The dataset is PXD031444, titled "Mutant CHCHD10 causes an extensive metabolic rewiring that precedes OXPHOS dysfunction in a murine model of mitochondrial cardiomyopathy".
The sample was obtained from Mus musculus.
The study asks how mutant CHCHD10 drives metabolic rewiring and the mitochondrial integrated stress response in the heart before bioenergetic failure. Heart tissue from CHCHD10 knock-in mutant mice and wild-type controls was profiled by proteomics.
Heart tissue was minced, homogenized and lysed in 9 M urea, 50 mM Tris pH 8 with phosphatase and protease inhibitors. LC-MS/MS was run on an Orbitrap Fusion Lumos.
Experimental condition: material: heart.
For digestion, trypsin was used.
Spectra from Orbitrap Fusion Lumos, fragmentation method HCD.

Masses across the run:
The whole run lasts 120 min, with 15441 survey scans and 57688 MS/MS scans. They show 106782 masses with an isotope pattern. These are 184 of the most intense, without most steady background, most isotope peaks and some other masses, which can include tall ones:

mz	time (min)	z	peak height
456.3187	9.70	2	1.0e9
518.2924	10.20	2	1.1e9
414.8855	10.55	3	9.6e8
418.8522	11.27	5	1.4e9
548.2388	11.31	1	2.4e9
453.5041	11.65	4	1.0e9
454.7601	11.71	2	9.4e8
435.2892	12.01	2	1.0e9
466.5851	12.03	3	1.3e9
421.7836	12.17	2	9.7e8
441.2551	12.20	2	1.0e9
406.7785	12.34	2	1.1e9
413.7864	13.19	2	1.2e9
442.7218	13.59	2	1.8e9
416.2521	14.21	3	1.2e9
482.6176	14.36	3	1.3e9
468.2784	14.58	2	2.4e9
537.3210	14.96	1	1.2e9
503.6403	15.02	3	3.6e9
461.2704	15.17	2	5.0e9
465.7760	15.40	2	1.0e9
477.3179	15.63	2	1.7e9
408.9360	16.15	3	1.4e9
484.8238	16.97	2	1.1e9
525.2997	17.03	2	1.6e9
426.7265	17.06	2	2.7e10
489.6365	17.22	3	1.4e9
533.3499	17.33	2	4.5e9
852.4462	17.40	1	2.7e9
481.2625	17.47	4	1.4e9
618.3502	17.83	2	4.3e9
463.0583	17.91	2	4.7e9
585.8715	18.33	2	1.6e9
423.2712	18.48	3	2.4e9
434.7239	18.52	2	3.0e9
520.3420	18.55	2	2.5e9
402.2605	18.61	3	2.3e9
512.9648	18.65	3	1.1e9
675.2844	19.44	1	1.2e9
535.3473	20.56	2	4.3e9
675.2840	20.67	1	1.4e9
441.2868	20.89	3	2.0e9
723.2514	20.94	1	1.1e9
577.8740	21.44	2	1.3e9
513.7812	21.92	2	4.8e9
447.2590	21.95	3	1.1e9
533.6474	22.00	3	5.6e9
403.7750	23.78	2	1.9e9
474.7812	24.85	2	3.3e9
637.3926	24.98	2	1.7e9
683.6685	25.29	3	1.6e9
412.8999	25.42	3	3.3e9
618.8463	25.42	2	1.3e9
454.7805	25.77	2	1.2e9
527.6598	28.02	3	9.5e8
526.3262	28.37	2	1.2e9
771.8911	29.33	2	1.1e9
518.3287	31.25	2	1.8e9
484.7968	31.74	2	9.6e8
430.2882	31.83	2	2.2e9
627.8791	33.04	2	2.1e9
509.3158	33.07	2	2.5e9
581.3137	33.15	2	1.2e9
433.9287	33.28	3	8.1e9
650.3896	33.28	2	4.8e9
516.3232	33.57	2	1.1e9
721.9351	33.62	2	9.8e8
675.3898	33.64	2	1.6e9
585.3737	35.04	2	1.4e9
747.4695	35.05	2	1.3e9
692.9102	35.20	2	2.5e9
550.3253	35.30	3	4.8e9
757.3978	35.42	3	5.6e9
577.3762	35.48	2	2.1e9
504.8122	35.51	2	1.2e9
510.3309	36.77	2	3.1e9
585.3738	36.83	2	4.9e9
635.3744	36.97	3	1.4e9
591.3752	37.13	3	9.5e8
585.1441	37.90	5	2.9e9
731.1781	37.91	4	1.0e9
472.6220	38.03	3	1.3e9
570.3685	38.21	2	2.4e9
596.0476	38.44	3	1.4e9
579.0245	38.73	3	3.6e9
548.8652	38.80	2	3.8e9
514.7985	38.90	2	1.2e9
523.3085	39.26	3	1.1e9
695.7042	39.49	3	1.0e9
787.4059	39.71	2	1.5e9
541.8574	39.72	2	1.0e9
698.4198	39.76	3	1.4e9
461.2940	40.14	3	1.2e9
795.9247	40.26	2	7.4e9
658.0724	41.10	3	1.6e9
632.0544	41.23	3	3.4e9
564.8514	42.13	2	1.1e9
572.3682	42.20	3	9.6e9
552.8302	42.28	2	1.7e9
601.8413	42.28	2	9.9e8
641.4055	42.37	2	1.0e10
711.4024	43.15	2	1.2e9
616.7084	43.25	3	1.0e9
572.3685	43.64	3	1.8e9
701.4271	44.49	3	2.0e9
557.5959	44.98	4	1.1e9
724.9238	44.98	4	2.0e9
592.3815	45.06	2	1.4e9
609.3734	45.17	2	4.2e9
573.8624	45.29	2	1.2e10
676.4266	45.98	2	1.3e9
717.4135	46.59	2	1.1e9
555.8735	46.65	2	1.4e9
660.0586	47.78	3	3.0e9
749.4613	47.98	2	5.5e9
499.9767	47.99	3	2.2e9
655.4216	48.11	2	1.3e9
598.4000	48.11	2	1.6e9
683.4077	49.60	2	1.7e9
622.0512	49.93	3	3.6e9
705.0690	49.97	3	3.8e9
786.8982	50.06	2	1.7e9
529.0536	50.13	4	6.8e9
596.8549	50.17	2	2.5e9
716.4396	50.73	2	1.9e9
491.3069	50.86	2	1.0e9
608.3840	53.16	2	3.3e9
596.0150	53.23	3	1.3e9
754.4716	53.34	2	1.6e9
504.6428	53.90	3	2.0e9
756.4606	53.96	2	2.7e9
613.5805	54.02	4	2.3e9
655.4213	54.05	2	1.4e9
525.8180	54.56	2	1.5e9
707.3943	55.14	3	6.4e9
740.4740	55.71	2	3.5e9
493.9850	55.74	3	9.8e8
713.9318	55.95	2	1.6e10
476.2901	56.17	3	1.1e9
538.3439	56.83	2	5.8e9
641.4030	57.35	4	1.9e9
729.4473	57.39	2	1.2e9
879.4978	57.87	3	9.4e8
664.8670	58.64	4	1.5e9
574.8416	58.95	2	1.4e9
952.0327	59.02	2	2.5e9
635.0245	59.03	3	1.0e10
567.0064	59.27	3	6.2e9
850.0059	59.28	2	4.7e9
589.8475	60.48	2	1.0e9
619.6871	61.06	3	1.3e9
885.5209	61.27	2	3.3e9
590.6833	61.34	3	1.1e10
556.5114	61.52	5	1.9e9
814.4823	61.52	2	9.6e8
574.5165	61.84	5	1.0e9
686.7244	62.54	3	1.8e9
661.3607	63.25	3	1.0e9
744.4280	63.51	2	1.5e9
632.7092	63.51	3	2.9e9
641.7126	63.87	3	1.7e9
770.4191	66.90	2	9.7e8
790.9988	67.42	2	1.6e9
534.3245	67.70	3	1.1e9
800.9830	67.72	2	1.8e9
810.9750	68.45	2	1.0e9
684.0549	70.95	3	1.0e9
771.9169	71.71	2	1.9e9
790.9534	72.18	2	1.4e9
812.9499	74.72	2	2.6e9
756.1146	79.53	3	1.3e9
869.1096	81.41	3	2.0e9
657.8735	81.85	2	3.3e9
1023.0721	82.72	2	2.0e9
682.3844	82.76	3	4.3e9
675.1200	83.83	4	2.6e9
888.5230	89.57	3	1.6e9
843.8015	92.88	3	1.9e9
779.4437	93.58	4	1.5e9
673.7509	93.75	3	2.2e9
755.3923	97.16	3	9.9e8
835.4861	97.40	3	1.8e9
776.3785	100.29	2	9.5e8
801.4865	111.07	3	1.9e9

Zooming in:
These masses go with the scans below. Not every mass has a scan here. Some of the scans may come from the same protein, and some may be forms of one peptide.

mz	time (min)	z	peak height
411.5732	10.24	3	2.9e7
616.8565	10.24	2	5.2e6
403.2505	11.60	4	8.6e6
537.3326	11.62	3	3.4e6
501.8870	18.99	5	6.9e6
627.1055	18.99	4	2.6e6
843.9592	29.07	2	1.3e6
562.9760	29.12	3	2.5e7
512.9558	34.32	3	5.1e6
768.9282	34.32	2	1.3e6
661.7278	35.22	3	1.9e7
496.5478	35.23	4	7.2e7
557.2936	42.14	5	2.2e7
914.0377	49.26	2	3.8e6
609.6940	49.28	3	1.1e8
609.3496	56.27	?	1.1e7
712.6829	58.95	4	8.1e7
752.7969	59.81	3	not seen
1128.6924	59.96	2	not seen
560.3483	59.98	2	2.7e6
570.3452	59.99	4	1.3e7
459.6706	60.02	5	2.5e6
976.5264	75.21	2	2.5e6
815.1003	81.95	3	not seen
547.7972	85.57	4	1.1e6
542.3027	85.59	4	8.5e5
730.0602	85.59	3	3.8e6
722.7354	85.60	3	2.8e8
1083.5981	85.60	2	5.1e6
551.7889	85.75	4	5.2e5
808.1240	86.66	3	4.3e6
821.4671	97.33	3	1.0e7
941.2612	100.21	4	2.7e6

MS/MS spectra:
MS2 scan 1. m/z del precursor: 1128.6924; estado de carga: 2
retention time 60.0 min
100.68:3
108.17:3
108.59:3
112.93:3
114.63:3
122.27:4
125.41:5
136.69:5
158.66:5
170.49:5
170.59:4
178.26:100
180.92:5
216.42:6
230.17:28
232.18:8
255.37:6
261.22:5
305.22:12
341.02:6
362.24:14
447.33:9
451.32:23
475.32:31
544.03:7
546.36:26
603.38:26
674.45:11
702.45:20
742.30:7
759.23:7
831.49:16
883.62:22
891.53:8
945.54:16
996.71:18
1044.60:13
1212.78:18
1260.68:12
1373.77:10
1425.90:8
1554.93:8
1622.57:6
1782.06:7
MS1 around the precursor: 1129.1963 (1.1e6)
Peak labels: cleaved tag = 305.22; b1 = 362.24; a2 = 447.33; y1 = 451.32; b2 = 475.32; b3 = 546.36; b4 = 603.38; a5 = 674.45; b5 = 702.45; b6 = 831.49; y2 = 883.62; y11²⁺ = 891.53; b7 = 945.54; y3 = 996.71; b8 = 1044.60; y5 = 1212.78; b10 = 1260.68; b11 = 1373.77; y7 = 1425.90; y8 = 1554.93; y11 = 1782.06
ID: (tmtpro)-GLAGVENVSELK(tmtpro)K(tmtpro)
Confidence: near certain
Alternative assignments: none in contention

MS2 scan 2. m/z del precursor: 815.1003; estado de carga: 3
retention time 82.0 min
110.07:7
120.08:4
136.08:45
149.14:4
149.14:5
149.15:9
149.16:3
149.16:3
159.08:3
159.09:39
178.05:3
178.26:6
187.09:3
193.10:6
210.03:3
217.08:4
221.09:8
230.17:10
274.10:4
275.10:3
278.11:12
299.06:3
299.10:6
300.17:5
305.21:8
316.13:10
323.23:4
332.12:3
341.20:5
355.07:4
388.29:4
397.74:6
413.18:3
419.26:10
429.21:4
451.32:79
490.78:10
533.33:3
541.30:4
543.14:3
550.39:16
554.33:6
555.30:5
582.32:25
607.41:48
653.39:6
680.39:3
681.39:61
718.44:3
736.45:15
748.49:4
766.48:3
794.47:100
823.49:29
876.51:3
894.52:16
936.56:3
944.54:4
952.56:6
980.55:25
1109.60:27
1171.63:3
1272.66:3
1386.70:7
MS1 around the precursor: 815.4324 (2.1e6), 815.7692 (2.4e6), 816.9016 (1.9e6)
Peak labels: imm. Y = 136.08; internal AS = 159.08; imm. W = 159.09; internal YG-CO = 193.10; internal SE = 217.08; internal YG = 221.09; internal SEG = 274.10; internal YGG = 278.11; internal LW = 300.17; cleaved tag = 305.21; internal WE = 316.13; b1 = 419.26; internal LWE = 429.21; y1 = 451.32; y2 = 550.39; a2 = 554.33; b2 = 582.32; y3 = 607.41; a3 = 653.39; b3 = 681.39; y4-H2O = 718.44; y4 = 736.45; a4 = 766.48; b4 = 794.47; y5 = 823.49; y6-H2O = 876.51; y6 = 894.52; a5 = 952.56; b5 = 980.55; b6 = 1109.60; y9 = 1171.63; b7 = 1272.66; b9 = 1386.70
ID: (tmtpro)-NYVLWEYGGYASEGVK(tmtpro)
Confidence: near certain
Alternative assignments: none in contention

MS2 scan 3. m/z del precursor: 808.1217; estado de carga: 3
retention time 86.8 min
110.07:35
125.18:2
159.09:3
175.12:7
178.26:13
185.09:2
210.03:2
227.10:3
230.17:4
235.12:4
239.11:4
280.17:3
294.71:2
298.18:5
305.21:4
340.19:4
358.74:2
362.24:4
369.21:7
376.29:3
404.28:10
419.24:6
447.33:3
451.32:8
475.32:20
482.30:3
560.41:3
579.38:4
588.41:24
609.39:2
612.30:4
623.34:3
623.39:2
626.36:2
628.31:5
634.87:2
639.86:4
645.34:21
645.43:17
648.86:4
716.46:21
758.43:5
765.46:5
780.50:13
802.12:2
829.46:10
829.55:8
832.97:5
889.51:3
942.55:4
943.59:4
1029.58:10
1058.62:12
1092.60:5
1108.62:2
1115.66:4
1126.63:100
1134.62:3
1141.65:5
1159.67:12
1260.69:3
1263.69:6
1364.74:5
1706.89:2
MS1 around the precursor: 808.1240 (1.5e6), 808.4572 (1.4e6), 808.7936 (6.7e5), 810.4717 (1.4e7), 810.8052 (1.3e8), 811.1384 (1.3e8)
Peak labels: imm. H = 110.07; y1 = 175.12; internal PS = 185.09; internal PE = 227.10; internal HP = 235.12; internal TH = 239.11; internal PSL-H2O = 280.17; internal PSL = 298.18; cleaved tag = 305.21; internal IPE = 340.19; internal PSLA = 369.21; a1 = 376.29; b1 = 404.28; y3 = 419.24; a2 = 447.33; b2 = 475.32; internal PSLAI = 482.30; a3 = 560.41; b3 = 588.41; y11-H2O²⁺ = 623.34; y5-NH3 = 628.31; b9-H2O²⁺ = 639.86; y5 = 645.34; b9²⁺ = 648.86; b4 = 716.46; y6 = 758.43; parent-H2O³⁺ = 802.12; y7 = 829.46; b5 = 829.55; b13²⁺ = 832.97; b14²⁺ = 889.51; y8 = 942.55; b6 = 943.59; y9 = 1029.58; b7 = 1058.62; y10-H2O = 1108.62; y10 = 1126.63; b8-H2O = 1141.65; b8 = 1159.67; y11 = 1263.69; y12 = 1364.74; y15 = 1706.89
ID: (tmtpro)-VAIQLNDTHPSLAIPELMR
Confidence: near certain
Alternative assignments: none in contention

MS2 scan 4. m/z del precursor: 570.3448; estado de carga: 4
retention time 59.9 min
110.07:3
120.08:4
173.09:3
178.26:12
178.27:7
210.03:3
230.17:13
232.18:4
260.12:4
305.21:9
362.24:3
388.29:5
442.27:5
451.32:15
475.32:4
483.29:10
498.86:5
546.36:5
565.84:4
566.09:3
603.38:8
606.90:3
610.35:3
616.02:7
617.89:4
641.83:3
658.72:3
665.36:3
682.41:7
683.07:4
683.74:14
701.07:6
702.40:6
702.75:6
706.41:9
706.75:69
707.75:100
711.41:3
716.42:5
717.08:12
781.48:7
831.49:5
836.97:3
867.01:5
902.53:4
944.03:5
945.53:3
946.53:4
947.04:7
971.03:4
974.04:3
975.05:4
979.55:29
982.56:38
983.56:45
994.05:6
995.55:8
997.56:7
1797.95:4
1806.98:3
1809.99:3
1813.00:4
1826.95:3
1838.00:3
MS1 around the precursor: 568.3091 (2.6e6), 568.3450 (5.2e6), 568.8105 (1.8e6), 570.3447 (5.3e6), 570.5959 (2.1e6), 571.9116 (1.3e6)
Peak labels: cleaved tag = 305.21; b1 = 362.24; y1 = 451.32; b2 = 475.32; y7³⁺ = 483.29; y3²⁺ = 498.86; b3 = 546.36; parent-H2O⁴⁺ = 565.84; parent-NH3⁴⁺ = 566.09; b4 = 603.38; y5²⁺ = 617.89; b6 = 831.49; y10²⁺ = 867.01; y11²⁺ = 902.53; b7 = 945.53
ID: (tmtpro)-GLAGVENVSELK(tmtpro)K(tmtpro) and a sodium ion in place of a proton (+21.982 Da), position not fixed by the fragments
Confidence: toss-up
Alternative assignments: none in contention

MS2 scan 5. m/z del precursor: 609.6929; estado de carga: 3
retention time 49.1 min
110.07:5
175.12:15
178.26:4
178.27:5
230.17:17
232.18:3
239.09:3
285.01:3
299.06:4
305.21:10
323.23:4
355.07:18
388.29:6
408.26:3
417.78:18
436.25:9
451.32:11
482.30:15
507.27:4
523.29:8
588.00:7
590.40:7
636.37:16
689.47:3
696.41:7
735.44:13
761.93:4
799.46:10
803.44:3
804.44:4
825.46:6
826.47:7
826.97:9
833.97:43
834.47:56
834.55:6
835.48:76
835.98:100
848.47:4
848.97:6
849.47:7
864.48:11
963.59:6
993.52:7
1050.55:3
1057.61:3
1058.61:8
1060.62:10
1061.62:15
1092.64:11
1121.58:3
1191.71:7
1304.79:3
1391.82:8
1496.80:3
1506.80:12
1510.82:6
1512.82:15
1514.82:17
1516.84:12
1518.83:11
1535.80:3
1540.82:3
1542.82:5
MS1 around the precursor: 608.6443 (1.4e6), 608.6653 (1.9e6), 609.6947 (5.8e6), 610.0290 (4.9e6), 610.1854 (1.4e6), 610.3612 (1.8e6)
Peak labels: y1 = 175.12; cleaved tag = 305.21; a1 = 408.26; y5²⁺ = 417.78; b1 = 436.25; y6²⁺ = 482.30; b2 = 523.29; y2-NH3 = 590.40; b3 = 636.37; y3-NH3 = 689.47; y10²⁺ = 696.41; b4 = 735.44; y5 = 834.55; b5 = 864.48; y6 = 963.59; b6 = 993.52; b7 = 1050.55; y7 = 1092.64; b8 = 1121.58; y8 = 1191.71; y9 = 1304.79; y10 = 1391.82
ID: (tmtpro)-MSLVEEGAVK(tmtpro)R
Confidence: near certain
Alternative assignments: none in contention

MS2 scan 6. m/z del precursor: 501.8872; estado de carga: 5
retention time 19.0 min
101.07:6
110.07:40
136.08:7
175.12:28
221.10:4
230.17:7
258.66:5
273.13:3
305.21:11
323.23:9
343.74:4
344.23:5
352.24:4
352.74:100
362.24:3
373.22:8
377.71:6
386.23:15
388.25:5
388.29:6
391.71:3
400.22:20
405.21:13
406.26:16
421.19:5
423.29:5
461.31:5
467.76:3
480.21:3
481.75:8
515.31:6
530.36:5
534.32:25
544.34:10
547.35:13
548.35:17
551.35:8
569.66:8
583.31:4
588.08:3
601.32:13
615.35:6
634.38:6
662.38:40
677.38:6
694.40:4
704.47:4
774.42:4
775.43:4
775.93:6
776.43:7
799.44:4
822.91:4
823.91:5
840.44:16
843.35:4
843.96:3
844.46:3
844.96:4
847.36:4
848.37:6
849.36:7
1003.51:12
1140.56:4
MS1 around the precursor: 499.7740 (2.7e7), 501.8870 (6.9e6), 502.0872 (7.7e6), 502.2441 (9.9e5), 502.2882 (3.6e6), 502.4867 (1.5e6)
Peak labels: imm. Q = 101.07; imm. H = 110.07; imm. Y = 136.08; y1 = 175.12; cleaved tag = 305.21; y3-NH3²⁺ = 344.23; y3²⁺ = 352.74; b4-NH3²⁺ = 391.71; b4²⁺ = 400.22; b1 = 406.26; b5²⁺ = 481.75; y7³⁺ = 515.31; internal PK(tmtpro) = 530.36; b2 = 534.32; y8³⁺ = 569.66; b9³⁺ = 601.32; y9³⁺ = 615.35; a3 = 634.38; b3 = 662.38; internal EK(tmtpro)D = 677.38; y3 = 704.47; b4 = 799.44; internal YEK(tmtpro)D = 840.44; b8²⁺ = 843.96; b8²⁺ 13C = 844.46; b8²⁺ 13C2 = 844.96
ID: (tmtpro)-TQQHYYEK(tmtpro)DPK(tmtpro)R
Confidence: near certain
Alternative assignments: none in contention

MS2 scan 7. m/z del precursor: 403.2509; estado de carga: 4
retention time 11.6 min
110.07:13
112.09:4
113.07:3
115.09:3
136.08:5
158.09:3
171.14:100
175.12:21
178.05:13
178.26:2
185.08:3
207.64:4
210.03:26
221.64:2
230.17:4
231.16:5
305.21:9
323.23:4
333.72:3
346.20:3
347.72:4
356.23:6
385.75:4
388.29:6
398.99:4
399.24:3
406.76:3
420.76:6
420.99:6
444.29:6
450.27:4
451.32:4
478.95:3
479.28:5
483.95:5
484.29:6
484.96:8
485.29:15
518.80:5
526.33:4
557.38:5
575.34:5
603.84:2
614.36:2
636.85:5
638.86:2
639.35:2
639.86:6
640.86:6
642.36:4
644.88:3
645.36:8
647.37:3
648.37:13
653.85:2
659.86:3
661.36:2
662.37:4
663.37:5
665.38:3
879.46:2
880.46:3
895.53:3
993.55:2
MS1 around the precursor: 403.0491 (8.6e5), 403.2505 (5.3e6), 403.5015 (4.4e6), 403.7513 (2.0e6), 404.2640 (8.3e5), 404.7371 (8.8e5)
Peak labels: imm. H = 110.07; imm. R-NH3 = 112.09; imm. Y = 136.08; y1-NH3 = 158.09; y1 = 175.12; b1²⁺ = 231.16; cleaved tag = 305.21; y5³⁺ = 346.20; b3-NH3²⁺ = 347.72; b3²⁺ = 356.23; y3²⁺ = 385.75; parent-NH3⁴⁺ = 398.99; parent-NH3⁴⁺ 13C = 399.24; b4²⁺ = 420.76; y4²⁺ = 450.27; y5²⁺ = 518.80; b2-NH3 = 557.38; y6²⁺ = 575.34
ID: (tmtpro)-RIHEYK(tmtpro)R
Confidence: near certain
Alternative assignments: none in contention

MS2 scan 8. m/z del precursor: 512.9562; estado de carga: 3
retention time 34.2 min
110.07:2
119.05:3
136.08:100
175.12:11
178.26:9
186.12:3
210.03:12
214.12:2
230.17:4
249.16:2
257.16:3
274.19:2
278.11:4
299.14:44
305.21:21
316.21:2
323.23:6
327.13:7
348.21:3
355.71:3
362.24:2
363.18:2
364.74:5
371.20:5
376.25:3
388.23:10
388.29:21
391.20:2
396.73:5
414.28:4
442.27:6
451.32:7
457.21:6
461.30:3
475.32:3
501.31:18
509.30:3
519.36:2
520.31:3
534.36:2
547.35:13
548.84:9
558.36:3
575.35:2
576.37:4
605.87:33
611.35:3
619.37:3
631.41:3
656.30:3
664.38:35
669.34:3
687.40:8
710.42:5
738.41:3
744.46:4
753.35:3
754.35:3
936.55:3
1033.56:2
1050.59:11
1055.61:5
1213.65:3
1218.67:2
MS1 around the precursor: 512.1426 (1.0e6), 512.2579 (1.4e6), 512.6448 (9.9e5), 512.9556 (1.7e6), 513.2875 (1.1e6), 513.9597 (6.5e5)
Peak labels: imm. Y = 136.08; y1 = 175.12; internal NV-CO = 186.12; internal NV = 214.12; y2-NH3 = 257.16; y2 = 274.19; internal YN = 278.11; a2 = 299.14; cleaved tag = 305.21; b2 = 327.13; y3-NH3 = 371.20; y3 = 388.23; internal YIN = 391.20; y4 = 501.31; internal NK(tmtpro)-CO = 519.36; internal NK(tmtpro) = 547.35; y6²⁺ = 548.84; y7²⁺ = 605.87; y5 = 664.38; y8²⁺ = 687.40; internal YNK(tmtpro) = 710.42
ID: YYNK(tmtpro)YINVR
Confidence: near certain
Alternative assignments: none in contention

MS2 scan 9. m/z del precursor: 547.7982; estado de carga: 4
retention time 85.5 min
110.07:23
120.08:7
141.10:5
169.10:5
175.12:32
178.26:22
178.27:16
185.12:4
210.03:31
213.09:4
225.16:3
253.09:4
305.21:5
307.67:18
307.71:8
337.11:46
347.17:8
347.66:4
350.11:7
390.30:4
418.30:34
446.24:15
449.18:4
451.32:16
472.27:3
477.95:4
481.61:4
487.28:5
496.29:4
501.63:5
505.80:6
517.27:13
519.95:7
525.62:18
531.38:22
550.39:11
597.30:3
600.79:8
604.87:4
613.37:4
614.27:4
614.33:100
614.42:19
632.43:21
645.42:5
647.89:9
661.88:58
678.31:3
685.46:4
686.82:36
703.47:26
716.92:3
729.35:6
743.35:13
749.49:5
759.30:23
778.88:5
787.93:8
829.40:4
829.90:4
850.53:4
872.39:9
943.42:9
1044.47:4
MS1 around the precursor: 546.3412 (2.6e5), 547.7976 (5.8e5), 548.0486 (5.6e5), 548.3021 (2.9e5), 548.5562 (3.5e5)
Peak labels: imm. H = 110.07; internal PA-CO = 141.10; internal PA = 169.10; y1 = 175.12; internal DP = 213.09; internal HD = 253.09; cleaved tag = 305.21; y6²⁺ = 307.67; y3 = 347.17; a1 = 390.30; b1 = 418.30; y4 = 446.24; y5 = 517.27; b2 = 531.38; y6-NH3 = 597.30; y6 = 614.33; b3-H2O = 614.42; b3 = 632.43; b4-H2O = 685.46; y13²⁺ = 686.82; b4 = 703.47; y7 = 729.35; y14²⁺ = 743.35; y15²⁺ = 778.88; b12²⁺ = 787.93; y16²⁺ = 829.40; y16²⁺ 13C = 829.90
ID: (tmtpro)-LITAIGDVVNHDPAVGDR and a sodium ion in place of a proton (+21.982 Da), position not fixed by the fragments
Confidence: very likely
Alternative assignments: none in contention

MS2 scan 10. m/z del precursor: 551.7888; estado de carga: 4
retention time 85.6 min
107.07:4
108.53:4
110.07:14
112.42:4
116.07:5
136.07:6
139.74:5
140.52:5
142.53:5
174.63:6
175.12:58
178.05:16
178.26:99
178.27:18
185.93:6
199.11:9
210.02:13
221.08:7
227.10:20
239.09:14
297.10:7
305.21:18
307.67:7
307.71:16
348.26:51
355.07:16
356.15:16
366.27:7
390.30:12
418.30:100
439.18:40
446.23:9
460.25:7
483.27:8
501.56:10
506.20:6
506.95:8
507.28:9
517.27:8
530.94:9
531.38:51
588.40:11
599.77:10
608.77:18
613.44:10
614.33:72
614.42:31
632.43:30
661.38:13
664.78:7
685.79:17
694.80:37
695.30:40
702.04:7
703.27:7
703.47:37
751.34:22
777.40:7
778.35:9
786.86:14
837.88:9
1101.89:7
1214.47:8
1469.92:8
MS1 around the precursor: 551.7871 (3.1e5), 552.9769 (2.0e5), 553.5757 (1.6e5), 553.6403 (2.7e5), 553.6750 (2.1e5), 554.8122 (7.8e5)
Relative to scan 9, the neutral mass is about 15.96 Da heavier. Shared peaks include scan 9's b2, b3, b4, y1, y4, y5, y6 and y6²⁺. Shifted by that mass, divided by the ion's charge: that scan's y13²⁺ to 694.80, y14²⁺ to 751.34, y15²⁺ to 786.86.
Peak labels: imm. H = 110.07; y1 = 175.12; cleaved tag = 305.21; y6²⁺ = 307.67; a1 = 390.30; b1 = 418.30; y4 = 446.23; y5 = 517.27; b2 = 531.38; y11-H2O²⁺ = 599.77; y11²⁺ = 608.77; y6 = 614.33; b3-H2O = 614.42; b3 = 632.43; y13-H2O²⁺ = 685.79; y13²⁺ = 694.80; y13²⁺ 13C = 695.30; b4 = 703.47; y14²⁺ = 751.34; y15²⁺ = 786.86
ID: (tmtpro)-LITAIGDVVNHDPAVGDR plus a calcium ion in place of two protons (+37.947 Da), site not determined
Confidence: very likely
Alternative assignments: none in contention

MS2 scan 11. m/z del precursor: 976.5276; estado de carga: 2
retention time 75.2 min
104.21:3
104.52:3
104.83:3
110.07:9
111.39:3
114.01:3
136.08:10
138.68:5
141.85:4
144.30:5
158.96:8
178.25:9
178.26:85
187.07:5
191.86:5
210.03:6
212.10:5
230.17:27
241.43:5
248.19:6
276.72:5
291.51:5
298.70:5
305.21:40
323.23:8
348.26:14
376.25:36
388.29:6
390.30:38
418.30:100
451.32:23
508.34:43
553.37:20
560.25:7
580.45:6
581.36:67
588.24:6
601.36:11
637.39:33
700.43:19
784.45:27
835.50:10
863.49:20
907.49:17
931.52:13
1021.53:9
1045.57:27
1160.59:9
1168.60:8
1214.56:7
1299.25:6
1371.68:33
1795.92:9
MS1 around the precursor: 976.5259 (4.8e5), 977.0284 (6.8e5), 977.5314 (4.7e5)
Peak labels: imm. Y = 136.08; internal PN = 212.10; cleaved tag = 305.21; a1 = 390.30; b1 = 418.30; y1 = 451.32; y2 = 508.34; a2 = 553.37; b2 = 581.36; internal PNDNF = 588.24; y3 = 637.39; y4 = 784.45; b5 = 907.49; y5 = 931.52; b6 = 1021.53; y6 = 1045.57; y7 = 1160.59; b7 = 1168.60; y9 = 1371.68
ID: (tmtpro)-LYPNDNFFEGK(tmtpro)
Confidence: near certain
Alternative assignments: none in contention

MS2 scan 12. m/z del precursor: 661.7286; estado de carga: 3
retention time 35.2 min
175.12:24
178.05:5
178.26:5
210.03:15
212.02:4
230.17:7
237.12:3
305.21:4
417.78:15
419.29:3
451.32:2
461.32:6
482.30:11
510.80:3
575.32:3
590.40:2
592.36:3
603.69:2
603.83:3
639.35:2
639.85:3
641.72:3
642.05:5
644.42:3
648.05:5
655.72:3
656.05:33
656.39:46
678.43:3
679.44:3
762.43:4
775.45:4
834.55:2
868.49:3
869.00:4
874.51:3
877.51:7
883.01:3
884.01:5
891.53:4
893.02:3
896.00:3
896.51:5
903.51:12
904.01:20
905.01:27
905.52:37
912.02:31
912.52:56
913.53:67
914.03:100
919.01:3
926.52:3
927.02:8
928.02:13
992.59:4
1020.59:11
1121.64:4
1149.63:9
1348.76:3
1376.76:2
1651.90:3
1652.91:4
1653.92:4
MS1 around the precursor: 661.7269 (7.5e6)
Compared with scan 5, the neutral mass is about 156.11 Da heavier. The peaks in common include scan 5's y1, y5, y5²⁺ and y6²⁺. Moved by the same mass: that scan's b1 to 592.36 (b2 here), b4 to 891.53 (b5 here), b5 to 1020.59 (b6 here), b6 to 1149.63 (b7 here).
Peak labels: y1 = 175.12; cleaved tag = 305.21; y5²⁺ = 417.78; b1 = 461.32; y6²⁺ = 482.30; b6²⁺ = 510.80; b7²⁺ = 575.32; y2-NH3 = 590.40; b2 = 592.36; b8²⁺ = 603.83; b9²⁺ = 639.35; b9²⁺ 13C = 639.85; parent-H2O³⁺ = 655.72; parent-NH3³⁺ = 656.05; parent-NH3³⁺ 13C = 656.39; b4-NH3 = 775.45; y5 = 834.55; b5-NH3 = 874.51; b5 = 891.53; a6 = 992.59; b6 = 1020.59; a7 = 1121.64; b7 = 1149.63; a10 = 1348.76; b10 = 1376.76
ID: (tmtpro)-RMSLVEEGAVK(tmtpro)R
Confidence: near certain
Alternative assignments: none in contention

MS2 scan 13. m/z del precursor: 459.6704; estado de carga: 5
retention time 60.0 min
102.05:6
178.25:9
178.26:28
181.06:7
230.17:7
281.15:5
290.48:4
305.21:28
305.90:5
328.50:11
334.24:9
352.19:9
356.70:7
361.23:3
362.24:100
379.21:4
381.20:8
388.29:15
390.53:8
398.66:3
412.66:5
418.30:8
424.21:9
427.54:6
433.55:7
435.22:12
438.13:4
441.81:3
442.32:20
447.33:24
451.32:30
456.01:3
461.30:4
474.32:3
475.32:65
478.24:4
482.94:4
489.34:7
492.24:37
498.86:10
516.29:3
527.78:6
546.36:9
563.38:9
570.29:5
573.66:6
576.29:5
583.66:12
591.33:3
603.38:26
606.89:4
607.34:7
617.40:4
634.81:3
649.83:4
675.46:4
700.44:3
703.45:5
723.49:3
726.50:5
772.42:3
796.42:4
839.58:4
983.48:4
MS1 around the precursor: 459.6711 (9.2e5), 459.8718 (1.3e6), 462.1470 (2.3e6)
Relative to scan 1, this peptide measures about 37.95 Da heavier. Recurring here: scan 1's b1, b2, b3, b4 and y1. Moved by the same mass: scan 1's b7 to 983.48.
Peak labels: imm. E = 102.05; cleaved tag = 305.21; a1 = 334.24; b1 = 362.24; internal GVE(ca)N = 438.13; y2²⁺ = 442.32; a2 = 447.33; y1 = 451.32; b2 = 475.32; y3²⁺ = 498.86; b3 = 546.36; y4²⁺ = 563.38; y10³⁺ = 583.66; b4 = 603.38; y5²⁺ = 606.89; y11³⁺ = 607.34; b7 = 983.48
ID: (tmtpro)-GLAGVENVSELK(tmtpro)K(tmtpro), carrying a calcium ion in place of two protons (+37.947 Da) at an undetermined site
Confidence: very likely
Alternative assignments: none in contention

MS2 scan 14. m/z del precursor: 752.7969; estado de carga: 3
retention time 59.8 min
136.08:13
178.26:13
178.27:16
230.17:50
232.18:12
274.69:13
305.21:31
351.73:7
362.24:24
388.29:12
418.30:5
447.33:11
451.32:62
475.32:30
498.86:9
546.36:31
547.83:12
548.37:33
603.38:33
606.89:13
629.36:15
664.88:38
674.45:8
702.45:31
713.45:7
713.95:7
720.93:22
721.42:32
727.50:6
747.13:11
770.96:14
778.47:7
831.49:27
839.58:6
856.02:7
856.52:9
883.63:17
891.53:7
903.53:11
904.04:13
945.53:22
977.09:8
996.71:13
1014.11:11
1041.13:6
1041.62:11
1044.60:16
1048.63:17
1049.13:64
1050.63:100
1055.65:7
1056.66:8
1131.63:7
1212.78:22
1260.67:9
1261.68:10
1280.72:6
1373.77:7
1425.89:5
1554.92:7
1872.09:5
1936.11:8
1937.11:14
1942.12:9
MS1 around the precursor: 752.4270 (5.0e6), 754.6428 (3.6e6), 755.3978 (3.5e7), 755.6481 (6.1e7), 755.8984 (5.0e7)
Same neutral mass as scan 1, in a different charge state and at about the same time. Recurring here: scan 1's b10, b11, y1, y2, y3, y5, y7 and y11²⁺.
Peak labels: cleaved tag = 305.21; b1 = 362.24; a2 = 447.33; y1 = 451.32; b2 = 475.32; y3²⁺ = 498.86; b3 = 546.36; b4 = 603.38; y5²⁺ = 606.89; a5 = 674.45; b5 = 702.45; y7²⁺ = 713.45; y7²⁺ 13C = 713.95; parent-NH3³⁺ = 747.13; b6 = 831.49; y10²⁺ = 856.02; y10²⁺ 13C = 856.52; y2 = 883.63; y11²⁺ = 891.53; b12²⁺ = 903.53; b12²⁺ 13C = 904.04; b7 = 945.53; y3 = 996.71; b8 = 1044.60; b9 = 1131.63; y5 = 1212.78; b10 = 1260.67; b10 13C = 1261.68; b11 = 1373.77; y7 = 1425.89
ID: (tmtpro)-GLAGVENVSELK(tmtpro)K(tmtpro)
Confidence: near certain
Alternative assignments: none in contention

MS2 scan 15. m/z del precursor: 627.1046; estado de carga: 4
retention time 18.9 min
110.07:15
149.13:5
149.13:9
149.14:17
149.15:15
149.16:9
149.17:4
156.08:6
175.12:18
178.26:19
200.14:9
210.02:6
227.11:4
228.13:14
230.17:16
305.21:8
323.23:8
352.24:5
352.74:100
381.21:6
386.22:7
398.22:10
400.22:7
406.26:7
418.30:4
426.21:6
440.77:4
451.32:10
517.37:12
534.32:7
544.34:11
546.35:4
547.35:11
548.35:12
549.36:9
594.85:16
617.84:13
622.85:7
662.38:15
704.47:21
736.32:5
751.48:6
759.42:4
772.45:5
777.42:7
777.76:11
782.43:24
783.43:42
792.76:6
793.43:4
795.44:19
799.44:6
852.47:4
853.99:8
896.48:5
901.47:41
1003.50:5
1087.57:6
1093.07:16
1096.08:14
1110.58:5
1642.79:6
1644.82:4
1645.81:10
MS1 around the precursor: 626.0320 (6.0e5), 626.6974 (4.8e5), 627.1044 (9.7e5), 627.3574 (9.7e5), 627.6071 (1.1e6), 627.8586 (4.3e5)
The same neutral mass as scan 6, at another charge and at about the same time. The peaks in common include that scan's b1, b2, b3, b4, b4²⁺, y1, y3 and y3²⁺.
Peak labels: imm. H = 110.07; y1 = 175.12; cleaved tag = 305.21; y3²⁺ = 352.74; b4²⁺ = 400.22; b1 = 406.26; b2 = 534.32; parent-NH3⁴⁺ = 622.85; b3 = 662.38; y3 = 704.47; y7²⁺ = 772.45; b11³⁺ = 777.76; b4 = 799.44; y8²⁺ = 853.99; b9²⁺ = 901.47
ID: (tmtpro)-TQQHYYEK(tmtpro)DPK(tmtpro)R
Confidence: near certain
Alternative assignments: none in contention

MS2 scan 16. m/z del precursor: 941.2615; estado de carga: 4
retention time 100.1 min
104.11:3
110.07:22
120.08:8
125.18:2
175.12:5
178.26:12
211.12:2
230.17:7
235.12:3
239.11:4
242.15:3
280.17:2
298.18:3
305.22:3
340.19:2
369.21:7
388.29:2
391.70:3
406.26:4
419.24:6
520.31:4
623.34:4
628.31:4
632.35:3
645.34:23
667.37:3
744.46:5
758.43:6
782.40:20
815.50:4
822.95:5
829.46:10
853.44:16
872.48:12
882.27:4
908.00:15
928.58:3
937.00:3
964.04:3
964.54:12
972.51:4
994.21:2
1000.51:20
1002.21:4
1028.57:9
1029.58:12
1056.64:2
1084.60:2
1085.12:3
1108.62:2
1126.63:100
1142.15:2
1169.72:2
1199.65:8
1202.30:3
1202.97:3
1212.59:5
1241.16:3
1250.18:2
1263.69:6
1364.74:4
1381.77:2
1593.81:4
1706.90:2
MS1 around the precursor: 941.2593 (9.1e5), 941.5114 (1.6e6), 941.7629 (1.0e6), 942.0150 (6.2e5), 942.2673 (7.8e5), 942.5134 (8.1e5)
Relative to scan 3, this peptide measures about 1339.67 Da heavier. Shared peaks include that scan's y5, y6, y7, y9, y10, y11, y12 and y15.
Peak labels: imm. H = 110.07; imm. F = 120.08; y1 = 175.12; internal TH-CO = 211.12; internal HP = 235.12; internal TH = 239.11; internal IQ = 242.15; internal PSL-H2O = 280.17; internal PSL = 298.18; cleaved tag = 305.22; internal IPE = 340.19; internal PSLA = 369.21; b1 = 406.26; y3 = 419.24; b2 = 520.31; y11-H2O²⁺ = 623.34; y5-NH3 = 628.31; y11²⁺ = 632.35; y5 = 645.34; b3 = 667.37; internal PDK(tmtpro)V = 744.46; y6 = 758.43; b4 = 782.40; internal PDK(tmtpro)VA = 815.50; b9²⁺ = 822.95; y7 = 829.46; b5 = 853.44; b10²⁺ = 872.48; b11²⁺ = 908.00; internal PDK(tmtpro)VAI = 928.58; parent-NH3⁴⁺ = 937.00; b12²⁺ = 964.54; a6 = 972.51; y24³⁺ = 994.21; b6 = 1000.51; b22³⁺ = 1002.21; b13²⁺ = 1028.57; y9 = 1029.58; b14²⁺ = 1085.12; y10-H2O = 1108.62; y10 = 1126.63; b15²⁺ = 1142.15; b16²⁺ = 1199.65; b8 = 1212.59; b17-H2O²⁺ = 1241.16; b17²⁺ = 1250.18; y11 = 1263.69; y12 = 1364.74; y22²⁺ = 1381.77; y14 = 1593.81; y15 = 1706.90
ID: (tmtpro)-TNFDAFPDK(tmtpro)VAIQLNDTHPSLAIPELMR
Confidence: near certain
Alternative assignments: none in contention

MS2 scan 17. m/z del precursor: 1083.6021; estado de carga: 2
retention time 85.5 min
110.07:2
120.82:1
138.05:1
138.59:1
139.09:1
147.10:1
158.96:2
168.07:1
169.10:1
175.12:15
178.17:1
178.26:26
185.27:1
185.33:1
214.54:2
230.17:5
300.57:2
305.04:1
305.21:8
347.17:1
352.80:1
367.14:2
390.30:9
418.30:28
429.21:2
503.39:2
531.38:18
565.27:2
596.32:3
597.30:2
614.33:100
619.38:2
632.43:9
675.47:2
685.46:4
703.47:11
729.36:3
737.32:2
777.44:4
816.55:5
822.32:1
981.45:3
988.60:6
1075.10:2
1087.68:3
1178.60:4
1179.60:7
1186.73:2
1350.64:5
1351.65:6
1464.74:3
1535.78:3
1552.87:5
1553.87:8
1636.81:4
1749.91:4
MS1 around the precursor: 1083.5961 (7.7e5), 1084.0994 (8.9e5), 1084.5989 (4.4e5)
Compared with scan 9, the neutral mass is about 21.97 Da lighter. Recurring here: scan 9's b1, b2, b3, b4, y1, y3, y6 and y7.
Peak labels: imm. H = 110.07; internal PA = 169.10; y1 = 175.12; cleaved tag = 305.21; y3 = 347.17; internal NHD = 367.14; a1 = 390.30; b1 = 418.30; y4-NH3 = 429.21; a2 = 503.39; b2 = 531.38; y6-H2O = 596.32; y6-NH3 = 597.30; y6 = 614.33; b3 = 632.43; a4 = 675.47; b4-H2O = 685.46; b4 = 703.47; y7 = 729.36; b5 = 816.55; b7 = 988.60; parent-NH3²⁺ = 1075.10; b8 = 1087.68; y11 = 1178.60; b9 = 1186.73; y13 = 1350.64; y13 13C = 1351.65; b12 = 1552.87; b12 13C = 1553.87
ID: (tmtpro)-LITAIGDVVNHDPAVGDR
Confidence: near certain
Alternative assignments: none in contention

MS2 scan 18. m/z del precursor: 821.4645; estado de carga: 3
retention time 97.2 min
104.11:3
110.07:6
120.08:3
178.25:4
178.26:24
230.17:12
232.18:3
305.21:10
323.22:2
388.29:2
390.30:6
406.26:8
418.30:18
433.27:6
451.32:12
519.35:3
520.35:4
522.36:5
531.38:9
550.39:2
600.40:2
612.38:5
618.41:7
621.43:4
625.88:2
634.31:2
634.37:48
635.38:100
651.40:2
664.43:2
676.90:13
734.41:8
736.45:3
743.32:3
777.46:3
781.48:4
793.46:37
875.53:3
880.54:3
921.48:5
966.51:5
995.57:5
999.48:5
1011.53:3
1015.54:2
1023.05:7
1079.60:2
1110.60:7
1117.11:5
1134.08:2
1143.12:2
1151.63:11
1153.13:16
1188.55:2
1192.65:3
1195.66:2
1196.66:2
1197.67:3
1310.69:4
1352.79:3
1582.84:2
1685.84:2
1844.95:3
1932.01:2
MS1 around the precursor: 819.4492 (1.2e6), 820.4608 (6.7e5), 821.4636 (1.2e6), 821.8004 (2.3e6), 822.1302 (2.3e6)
Peak labels: imm. F = 120.08; cleaved tag = 305.21; a1 = 390.30; b1 = 418.30; y1 = 451.32; y2 = 522.36; b2 = 531.38; b3-H2O = 600.40; y8²⁺ = 612.38; b3 = 618.41; y3 = 621.43; y9²⁺ = 676.90; y10²⁺ = 734.41; y4 = 736.45; b4 = 781.48; y5-NH3 = 875.53; b5 = 880.54; b13²⁺ = 921.48; y14²⁺ = 966.51; b6 = 995.57; y15²⁺ = 1023.05; b7 = 1110.60; b9 = 1310.69; y9 = 1352.79; y11 = 1582.84; y14 = 1932.01
ID: (tmtpro)-LLSYVDDEAFIRDVAK(tmtpro)
Confidence: near certain
Alternative assignments: none in contention

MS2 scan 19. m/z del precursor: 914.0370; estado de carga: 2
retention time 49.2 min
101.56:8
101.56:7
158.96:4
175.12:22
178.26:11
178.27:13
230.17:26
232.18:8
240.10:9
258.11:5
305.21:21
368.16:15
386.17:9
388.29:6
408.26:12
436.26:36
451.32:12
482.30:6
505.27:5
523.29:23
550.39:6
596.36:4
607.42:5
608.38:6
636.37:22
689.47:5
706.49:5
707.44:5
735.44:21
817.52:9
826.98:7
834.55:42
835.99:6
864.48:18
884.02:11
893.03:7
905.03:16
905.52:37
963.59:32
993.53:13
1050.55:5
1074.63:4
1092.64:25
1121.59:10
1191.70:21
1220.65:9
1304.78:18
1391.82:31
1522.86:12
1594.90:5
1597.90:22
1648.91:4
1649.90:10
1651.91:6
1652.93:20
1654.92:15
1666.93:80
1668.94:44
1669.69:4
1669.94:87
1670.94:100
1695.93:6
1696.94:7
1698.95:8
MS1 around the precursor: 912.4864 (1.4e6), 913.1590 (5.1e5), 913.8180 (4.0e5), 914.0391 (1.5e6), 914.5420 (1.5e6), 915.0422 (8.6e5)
Same neutral mass as scan 5, at another charge and at about the same time. The peaks in common include scan 5's y1, y5, y6, y6²⁺, y7, y8, y9 and y10.
Peak labels: y1 = 175.12; internal EGA-H2O = 240.10; internal EGA = 258.11; cleaved tag = 305.21; a1 = 408.26; b1 = 436.26; y6²⁺ = 482.30; b2-H2O = 505.27; b2 = 523.29; y8²⁺ = 596.36; y2 = 607.42; a3 = 608.38; b3 = 636.37; y3-NH3 = 689.47; y3 = 706.49; a4 = 707.44; b4 = 735.44; y5-NH3 = 817.52; b10²⁺ = 826.98; y5 = 834.55; b5 = 864.48; parent-H2O²⁺ = 905.03; parent-NH3²⁺ = 905.52; y6 = 963.59; b6 = 993.53; b7 = 1050.55; y7-H2O = 1074.63; y7 = 1092.64; b8 = 1121.59; y8 = 1191.70; b9 = 1220.65; y9 = 1304.78; y10 = 1391.82
ID: (tmtpro)-MSLVEEGAVK(tmtpro)R
Confidence: near certain
Alternative assignments: none in contention

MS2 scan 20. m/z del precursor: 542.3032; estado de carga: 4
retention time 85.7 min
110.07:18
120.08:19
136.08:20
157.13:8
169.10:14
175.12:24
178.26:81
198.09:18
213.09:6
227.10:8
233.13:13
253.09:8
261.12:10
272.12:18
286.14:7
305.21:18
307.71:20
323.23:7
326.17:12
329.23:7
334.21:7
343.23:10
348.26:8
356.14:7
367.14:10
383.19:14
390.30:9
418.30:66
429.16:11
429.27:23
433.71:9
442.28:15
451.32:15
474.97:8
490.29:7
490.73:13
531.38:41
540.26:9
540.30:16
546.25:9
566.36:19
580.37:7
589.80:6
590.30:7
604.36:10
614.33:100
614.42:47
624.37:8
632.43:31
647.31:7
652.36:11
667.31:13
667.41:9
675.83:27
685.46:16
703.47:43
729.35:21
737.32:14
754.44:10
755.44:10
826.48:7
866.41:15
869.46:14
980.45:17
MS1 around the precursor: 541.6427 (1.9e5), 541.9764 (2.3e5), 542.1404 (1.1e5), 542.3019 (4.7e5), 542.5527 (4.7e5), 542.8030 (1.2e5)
Same neutral mass as scan 17, at another charge and at about the same time. The peaks in common include that scan's b1, b2, b3, b4, y1, y6 and y7.
Peak labels: imm. H = 110.07; internal PA = 169.10; y1 = 175.12; internal DP = 213.09; internal HD = 253.09; internal GDV = 272.12; internal IGD = 286.14; cleaved tag = 305.21; internal NHD = 367.14; internal DPAV = 383.19; a1 = 390.30; b1 = 418.30; y8²⁺ = 433.71; y9²⁺ = 490.73; b2 = 531.38; y10²⁺ = 540.26; y11²⁺ = 589.80; y11²⁺ 13C = 590.30; y6 = 614.33; b3-H2O = 614.42; b3 = 632.43; y12²⁺ = 647.31; y13-NH3²⁺ = 667.31; y13²⁺ = 675.83; b4-H2O = 685.46; b4 = 703.47; y7 = 729.35; y8 = 866.41; y9 = 980.45
ID: (tmtpro)-LITAIGDVVNHDPAVGDR
Confidence: near certain
Alternative assignments: none in contention

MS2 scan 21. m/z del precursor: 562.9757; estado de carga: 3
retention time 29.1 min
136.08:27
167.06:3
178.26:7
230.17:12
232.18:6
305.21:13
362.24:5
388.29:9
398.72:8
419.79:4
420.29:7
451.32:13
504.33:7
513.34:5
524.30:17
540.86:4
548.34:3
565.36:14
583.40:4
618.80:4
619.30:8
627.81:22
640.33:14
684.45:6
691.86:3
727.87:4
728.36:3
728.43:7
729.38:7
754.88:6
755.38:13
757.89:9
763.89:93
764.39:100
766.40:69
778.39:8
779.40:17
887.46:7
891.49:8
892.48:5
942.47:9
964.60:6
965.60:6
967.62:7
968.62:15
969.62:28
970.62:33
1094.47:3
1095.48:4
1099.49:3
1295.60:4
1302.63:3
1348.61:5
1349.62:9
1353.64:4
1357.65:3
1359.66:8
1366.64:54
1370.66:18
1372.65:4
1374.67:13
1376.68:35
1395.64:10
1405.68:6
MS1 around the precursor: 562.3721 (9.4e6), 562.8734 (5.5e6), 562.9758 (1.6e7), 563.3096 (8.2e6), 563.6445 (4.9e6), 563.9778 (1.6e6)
Peak labels: imm. Y = 136.08; cleaved tag = 305.21; b1 = 362.24; b4²⁺ = 398.72; y1 = 451.32; y5²⁺ = 524.30; y2-NH3 = 548.34; y2 = 565.36; b7²⁺ = 618.80; b3 = 640.33; b4-NH3 = 779.40; y4 = 891.49; b5-NH3 = 942.47
ID: (tmtpro)-GYDRYYNK(tmtpro)
Confidence: near certain
Alternative assignments: none in contention

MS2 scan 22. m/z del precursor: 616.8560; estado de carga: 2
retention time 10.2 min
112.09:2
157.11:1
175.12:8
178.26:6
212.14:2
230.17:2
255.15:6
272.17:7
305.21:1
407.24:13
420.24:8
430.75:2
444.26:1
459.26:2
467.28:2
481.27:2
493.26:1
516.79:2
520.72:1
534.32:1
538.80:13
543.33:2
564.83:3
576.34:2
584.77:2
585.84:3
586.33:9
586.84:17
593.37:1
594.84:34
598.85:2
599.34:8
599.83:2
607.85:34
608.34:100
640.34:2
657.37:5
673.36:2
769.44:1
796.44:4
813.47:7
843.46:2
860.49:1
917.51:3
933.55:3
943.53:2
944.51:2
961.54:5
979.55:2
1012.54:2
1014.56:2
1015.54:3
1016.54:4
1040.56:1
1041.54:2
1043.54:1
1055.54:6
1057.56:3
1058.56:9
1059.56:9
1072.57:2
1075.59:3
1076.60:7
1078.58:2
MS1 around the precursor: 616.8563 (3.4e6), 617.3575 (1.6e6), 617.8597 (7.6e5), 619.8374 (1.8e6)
Peak labels: imm. R-NH3 = 112.09; y1-H2O = 157.11; y1 = 175.12; y2-NH3 = 255.15; y2 = 272.17; cleaved tag = 305.21; y7²⁺ = 407.24; b1 = 420.24; b5²⁺ = 430.75; y4 = 444.26; b6²⁺ = 481.27; y5 = 543.33; b2 = 576.34; parent-H2O²⁺ = 607.85; parent-NH3²⁺ = 608.34; y6-NH3 = 640.34; y6 = 657.37; b3-NH3 = 673.36; y7-NH3 = 796.44; y7 = 813.47; b5-NH3 = 843.46; b5 = 860.49; a6 = 933.55; b6-H2O = 943.53; b6-NH3 = 944.51; b6 = 961.54
ID: (tmtpro)-DRNVATPR
Confidence: near certain
Alternative assignments: none in contention

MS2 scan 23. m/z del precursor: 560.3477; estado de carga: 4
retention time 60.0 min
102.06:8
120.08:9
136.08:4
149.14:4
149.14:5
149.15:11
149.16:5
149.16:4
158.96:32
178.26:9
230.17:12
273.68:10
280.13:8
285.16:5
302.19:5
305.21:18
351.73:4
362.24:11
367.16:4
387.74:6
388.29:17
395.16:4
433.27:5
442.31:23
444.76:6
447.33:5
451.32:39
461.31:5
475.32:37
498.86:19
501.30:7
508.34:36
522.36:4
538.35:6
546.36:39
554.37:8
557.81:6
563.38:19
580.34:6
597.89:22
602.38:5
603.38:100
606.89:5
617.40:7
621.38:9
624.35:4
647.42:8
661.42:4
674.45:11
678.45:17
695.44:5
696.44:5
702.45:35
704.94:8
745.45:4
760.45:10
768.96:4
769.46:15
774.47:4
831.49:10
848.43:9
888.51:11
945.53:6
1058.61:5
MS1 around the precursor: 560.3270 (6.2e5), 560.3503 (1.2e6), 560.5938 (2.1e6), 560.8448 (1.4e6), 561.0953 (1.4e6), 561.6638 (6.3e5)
Against scan 14, this peptide measures about 18.01 Da lighter. Shared peaks include that scan's b2, b3, b4, b5, b6, b7, y1 and y3²⁺. Moved by the same mass, divided by the ion's charge: scan 14's y5²⁺ to 597.89.
Peak labels: imm. E = 102.06; cleaved tag = 305.21; b1 = 362.24; y2²⁺ = 442.31; a2 = 447.33; y1 = 451.32; b2 = 475.32; y3²⁺ = 498.86; b3 = 546.36; y4-H2O²⁺ = 554.37; y4²⁺ = 563.38; y5²⁺ = 597.89; b4 = 603.38; y6²⁺ = 647.42; a5 = 674.45; y7-H2O²⁺ = 695.44; b5 = 702.45; y8-NH3²⁺ = 760.45; y8²⁺ = 768.96; b6 = 831.49; b7 = 945.53
ID: (tmtpro)-GLAGVENVS(-h2o)ELK(tmtpro)K(tmtpro)
Confidence: toss-up
Alternative assignments: (tmtpro)-GLAGVENVSE(-h2o)LK(tmtpro)K(tmtpro), long shot

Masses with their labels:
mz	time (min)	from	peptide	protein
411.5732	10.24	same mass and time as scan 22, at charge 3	(tmtpro)-DRNVATPR	Pygm (or a close relative)
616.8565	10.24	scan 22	(tmtpro)-DRNVATPR	Pygm (or a close relative)
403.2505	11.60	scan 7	(tmtpro)-RIHEYK(tmtpro)R	Pygm (or a close relative)
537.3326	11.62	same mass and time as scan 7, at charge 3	(tmtpro)-RIHEYK(tmtpro)R	Pygm (or a close relative)
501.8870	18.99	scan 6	(tmtpro)-TQQHYYEK(tmtpro)DPK(tmtpro)R	Pygm
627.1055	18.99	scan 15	(tmtpro)-TQQHYYEK(tmtpro)DPK(tmtpro)R	Pygm
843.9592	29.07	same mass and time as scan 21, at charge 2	(tmtpro)-GYDRYYNK(tmtpro)	Atp5mf
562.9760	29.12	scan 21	(tmtpro)-GYDRYYNK(tmtpro)	Atp5mf
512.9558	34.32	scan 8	YYNK(tmtpro)YINVR	Atp5mf
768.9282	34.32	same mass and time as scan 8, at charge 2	YYNK(tmtpro)YINVR	Atp5mf
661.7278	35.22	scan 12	(tmtpro)-RMSLVEEGAVK(tmtpro)R	Pygm
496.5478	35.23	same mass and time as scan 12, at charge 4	(tmtpro)-RMSLVEEGAVK(tmtpro)R	Pygm
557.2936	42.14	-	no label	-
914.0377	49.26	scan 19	(tmtpro)-MSLVEEGAVK(tmtpro)R	Pygm
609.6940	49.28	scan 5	(tmtpro)-MSLVEEGAVK(tmtpro)R	Pygm
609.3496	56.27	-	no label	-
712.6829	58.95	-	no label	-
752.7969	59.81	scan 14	(tmtpro)-GLAGVENVSELK(tmtpro)K(tmtpro)	Pygm
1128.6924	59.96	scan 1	(tmtpro)-GLAGVENVSELK(tmtpro)K(tmtpro)	Pygm
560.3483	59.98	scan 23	(tmtpro)-GLAGVENVS(-h2o)ELK(tmtpro)K(tmtpro) (site uncertain)	Pygm
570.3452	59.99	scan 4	(tmtpro)-GLAGVENVSELK(tmtpro)K(tmtpro) + a sodium ion in place of a proton (+21.982 Da) (site open) (only a guess)	Pygm, if the peptide is right
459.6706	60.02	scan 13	(tmtpro)-GLAGVENVSELK(tmtpro)K(tmtpro), carrying a calcium ion in place of two protons (+37.947 Da) at an undetermined site	Pygm
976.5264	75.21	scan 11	(tmtpro)-LYPNDNFFEGK(tmtpro)	Pygm (or a close relative)
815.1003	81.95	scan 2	(tmtpro)-NYVLWEYGGYASEGVK(tmtpro)	Spon1
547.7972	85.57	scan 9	(tmtpro)-LITAIGDVVNHDPAVGDR, carrying a sodium ion in place of a proton (+21.982 Da) at an undetermined site	Pygm
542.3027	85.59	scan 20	(tmtpro)-LITAIGDVVNHDPAVGDR	Pygm
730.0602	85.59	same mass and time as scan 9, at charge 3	(tmtpro)-LITAIGDVVNHDPAVGDR + a sodium ion in place of a proton (+21.982 Da) (site open)	Pygm
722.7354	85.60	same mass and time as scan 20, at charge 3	(tmtpro)-LITAIGDVVNHDPAVGDR	Pygm
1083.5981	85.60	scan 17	(tmtpro)-LITAIGDVVNHDPAVGDR	Pygm
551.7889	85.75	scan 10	(tmtpro)-LITAIGDVVNHDPAVGDR with a calcium ion in place of two protons (+37.947 Da) (unlocalised)	Pygm
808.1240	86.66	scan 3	(tmtpro)-VAIQLNDTHPSLAIPELMR	Pygm
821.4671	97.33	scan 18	(tmtpro)-LLSYVDDEAFIRDVAK(tmtpro)	Pygm
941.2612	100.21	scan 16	(tmtpro)-TNFDAFPDK(tmtpro)VAIQLNDTHPSLAIPELMR	Pygm

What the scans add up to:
- Scans 1, 3, 5, 6, 7, 9, 10, 11, 12, 13, 14, 15, 16, 17, 18, 19, 20, 22 and 23: 11 peptides of Glycogen phosphorylase, muscle form (Pygm, Q9WUB3). These scans cover residues 18-30, 43-50, 71-82, 280-290, 325-352, 428-439, 522-537, 570-576 and 623-640 of its 842 residues. 3 of the peptides could also come from a close relative. Scan 4 may belong here too.
- Scans 8 and 21: 2 peptides of ATP synthase F(0) complex subunit f, mitochondrial (Atp5mf, P56135). These scans cover residues 41-53 of its 88 residues.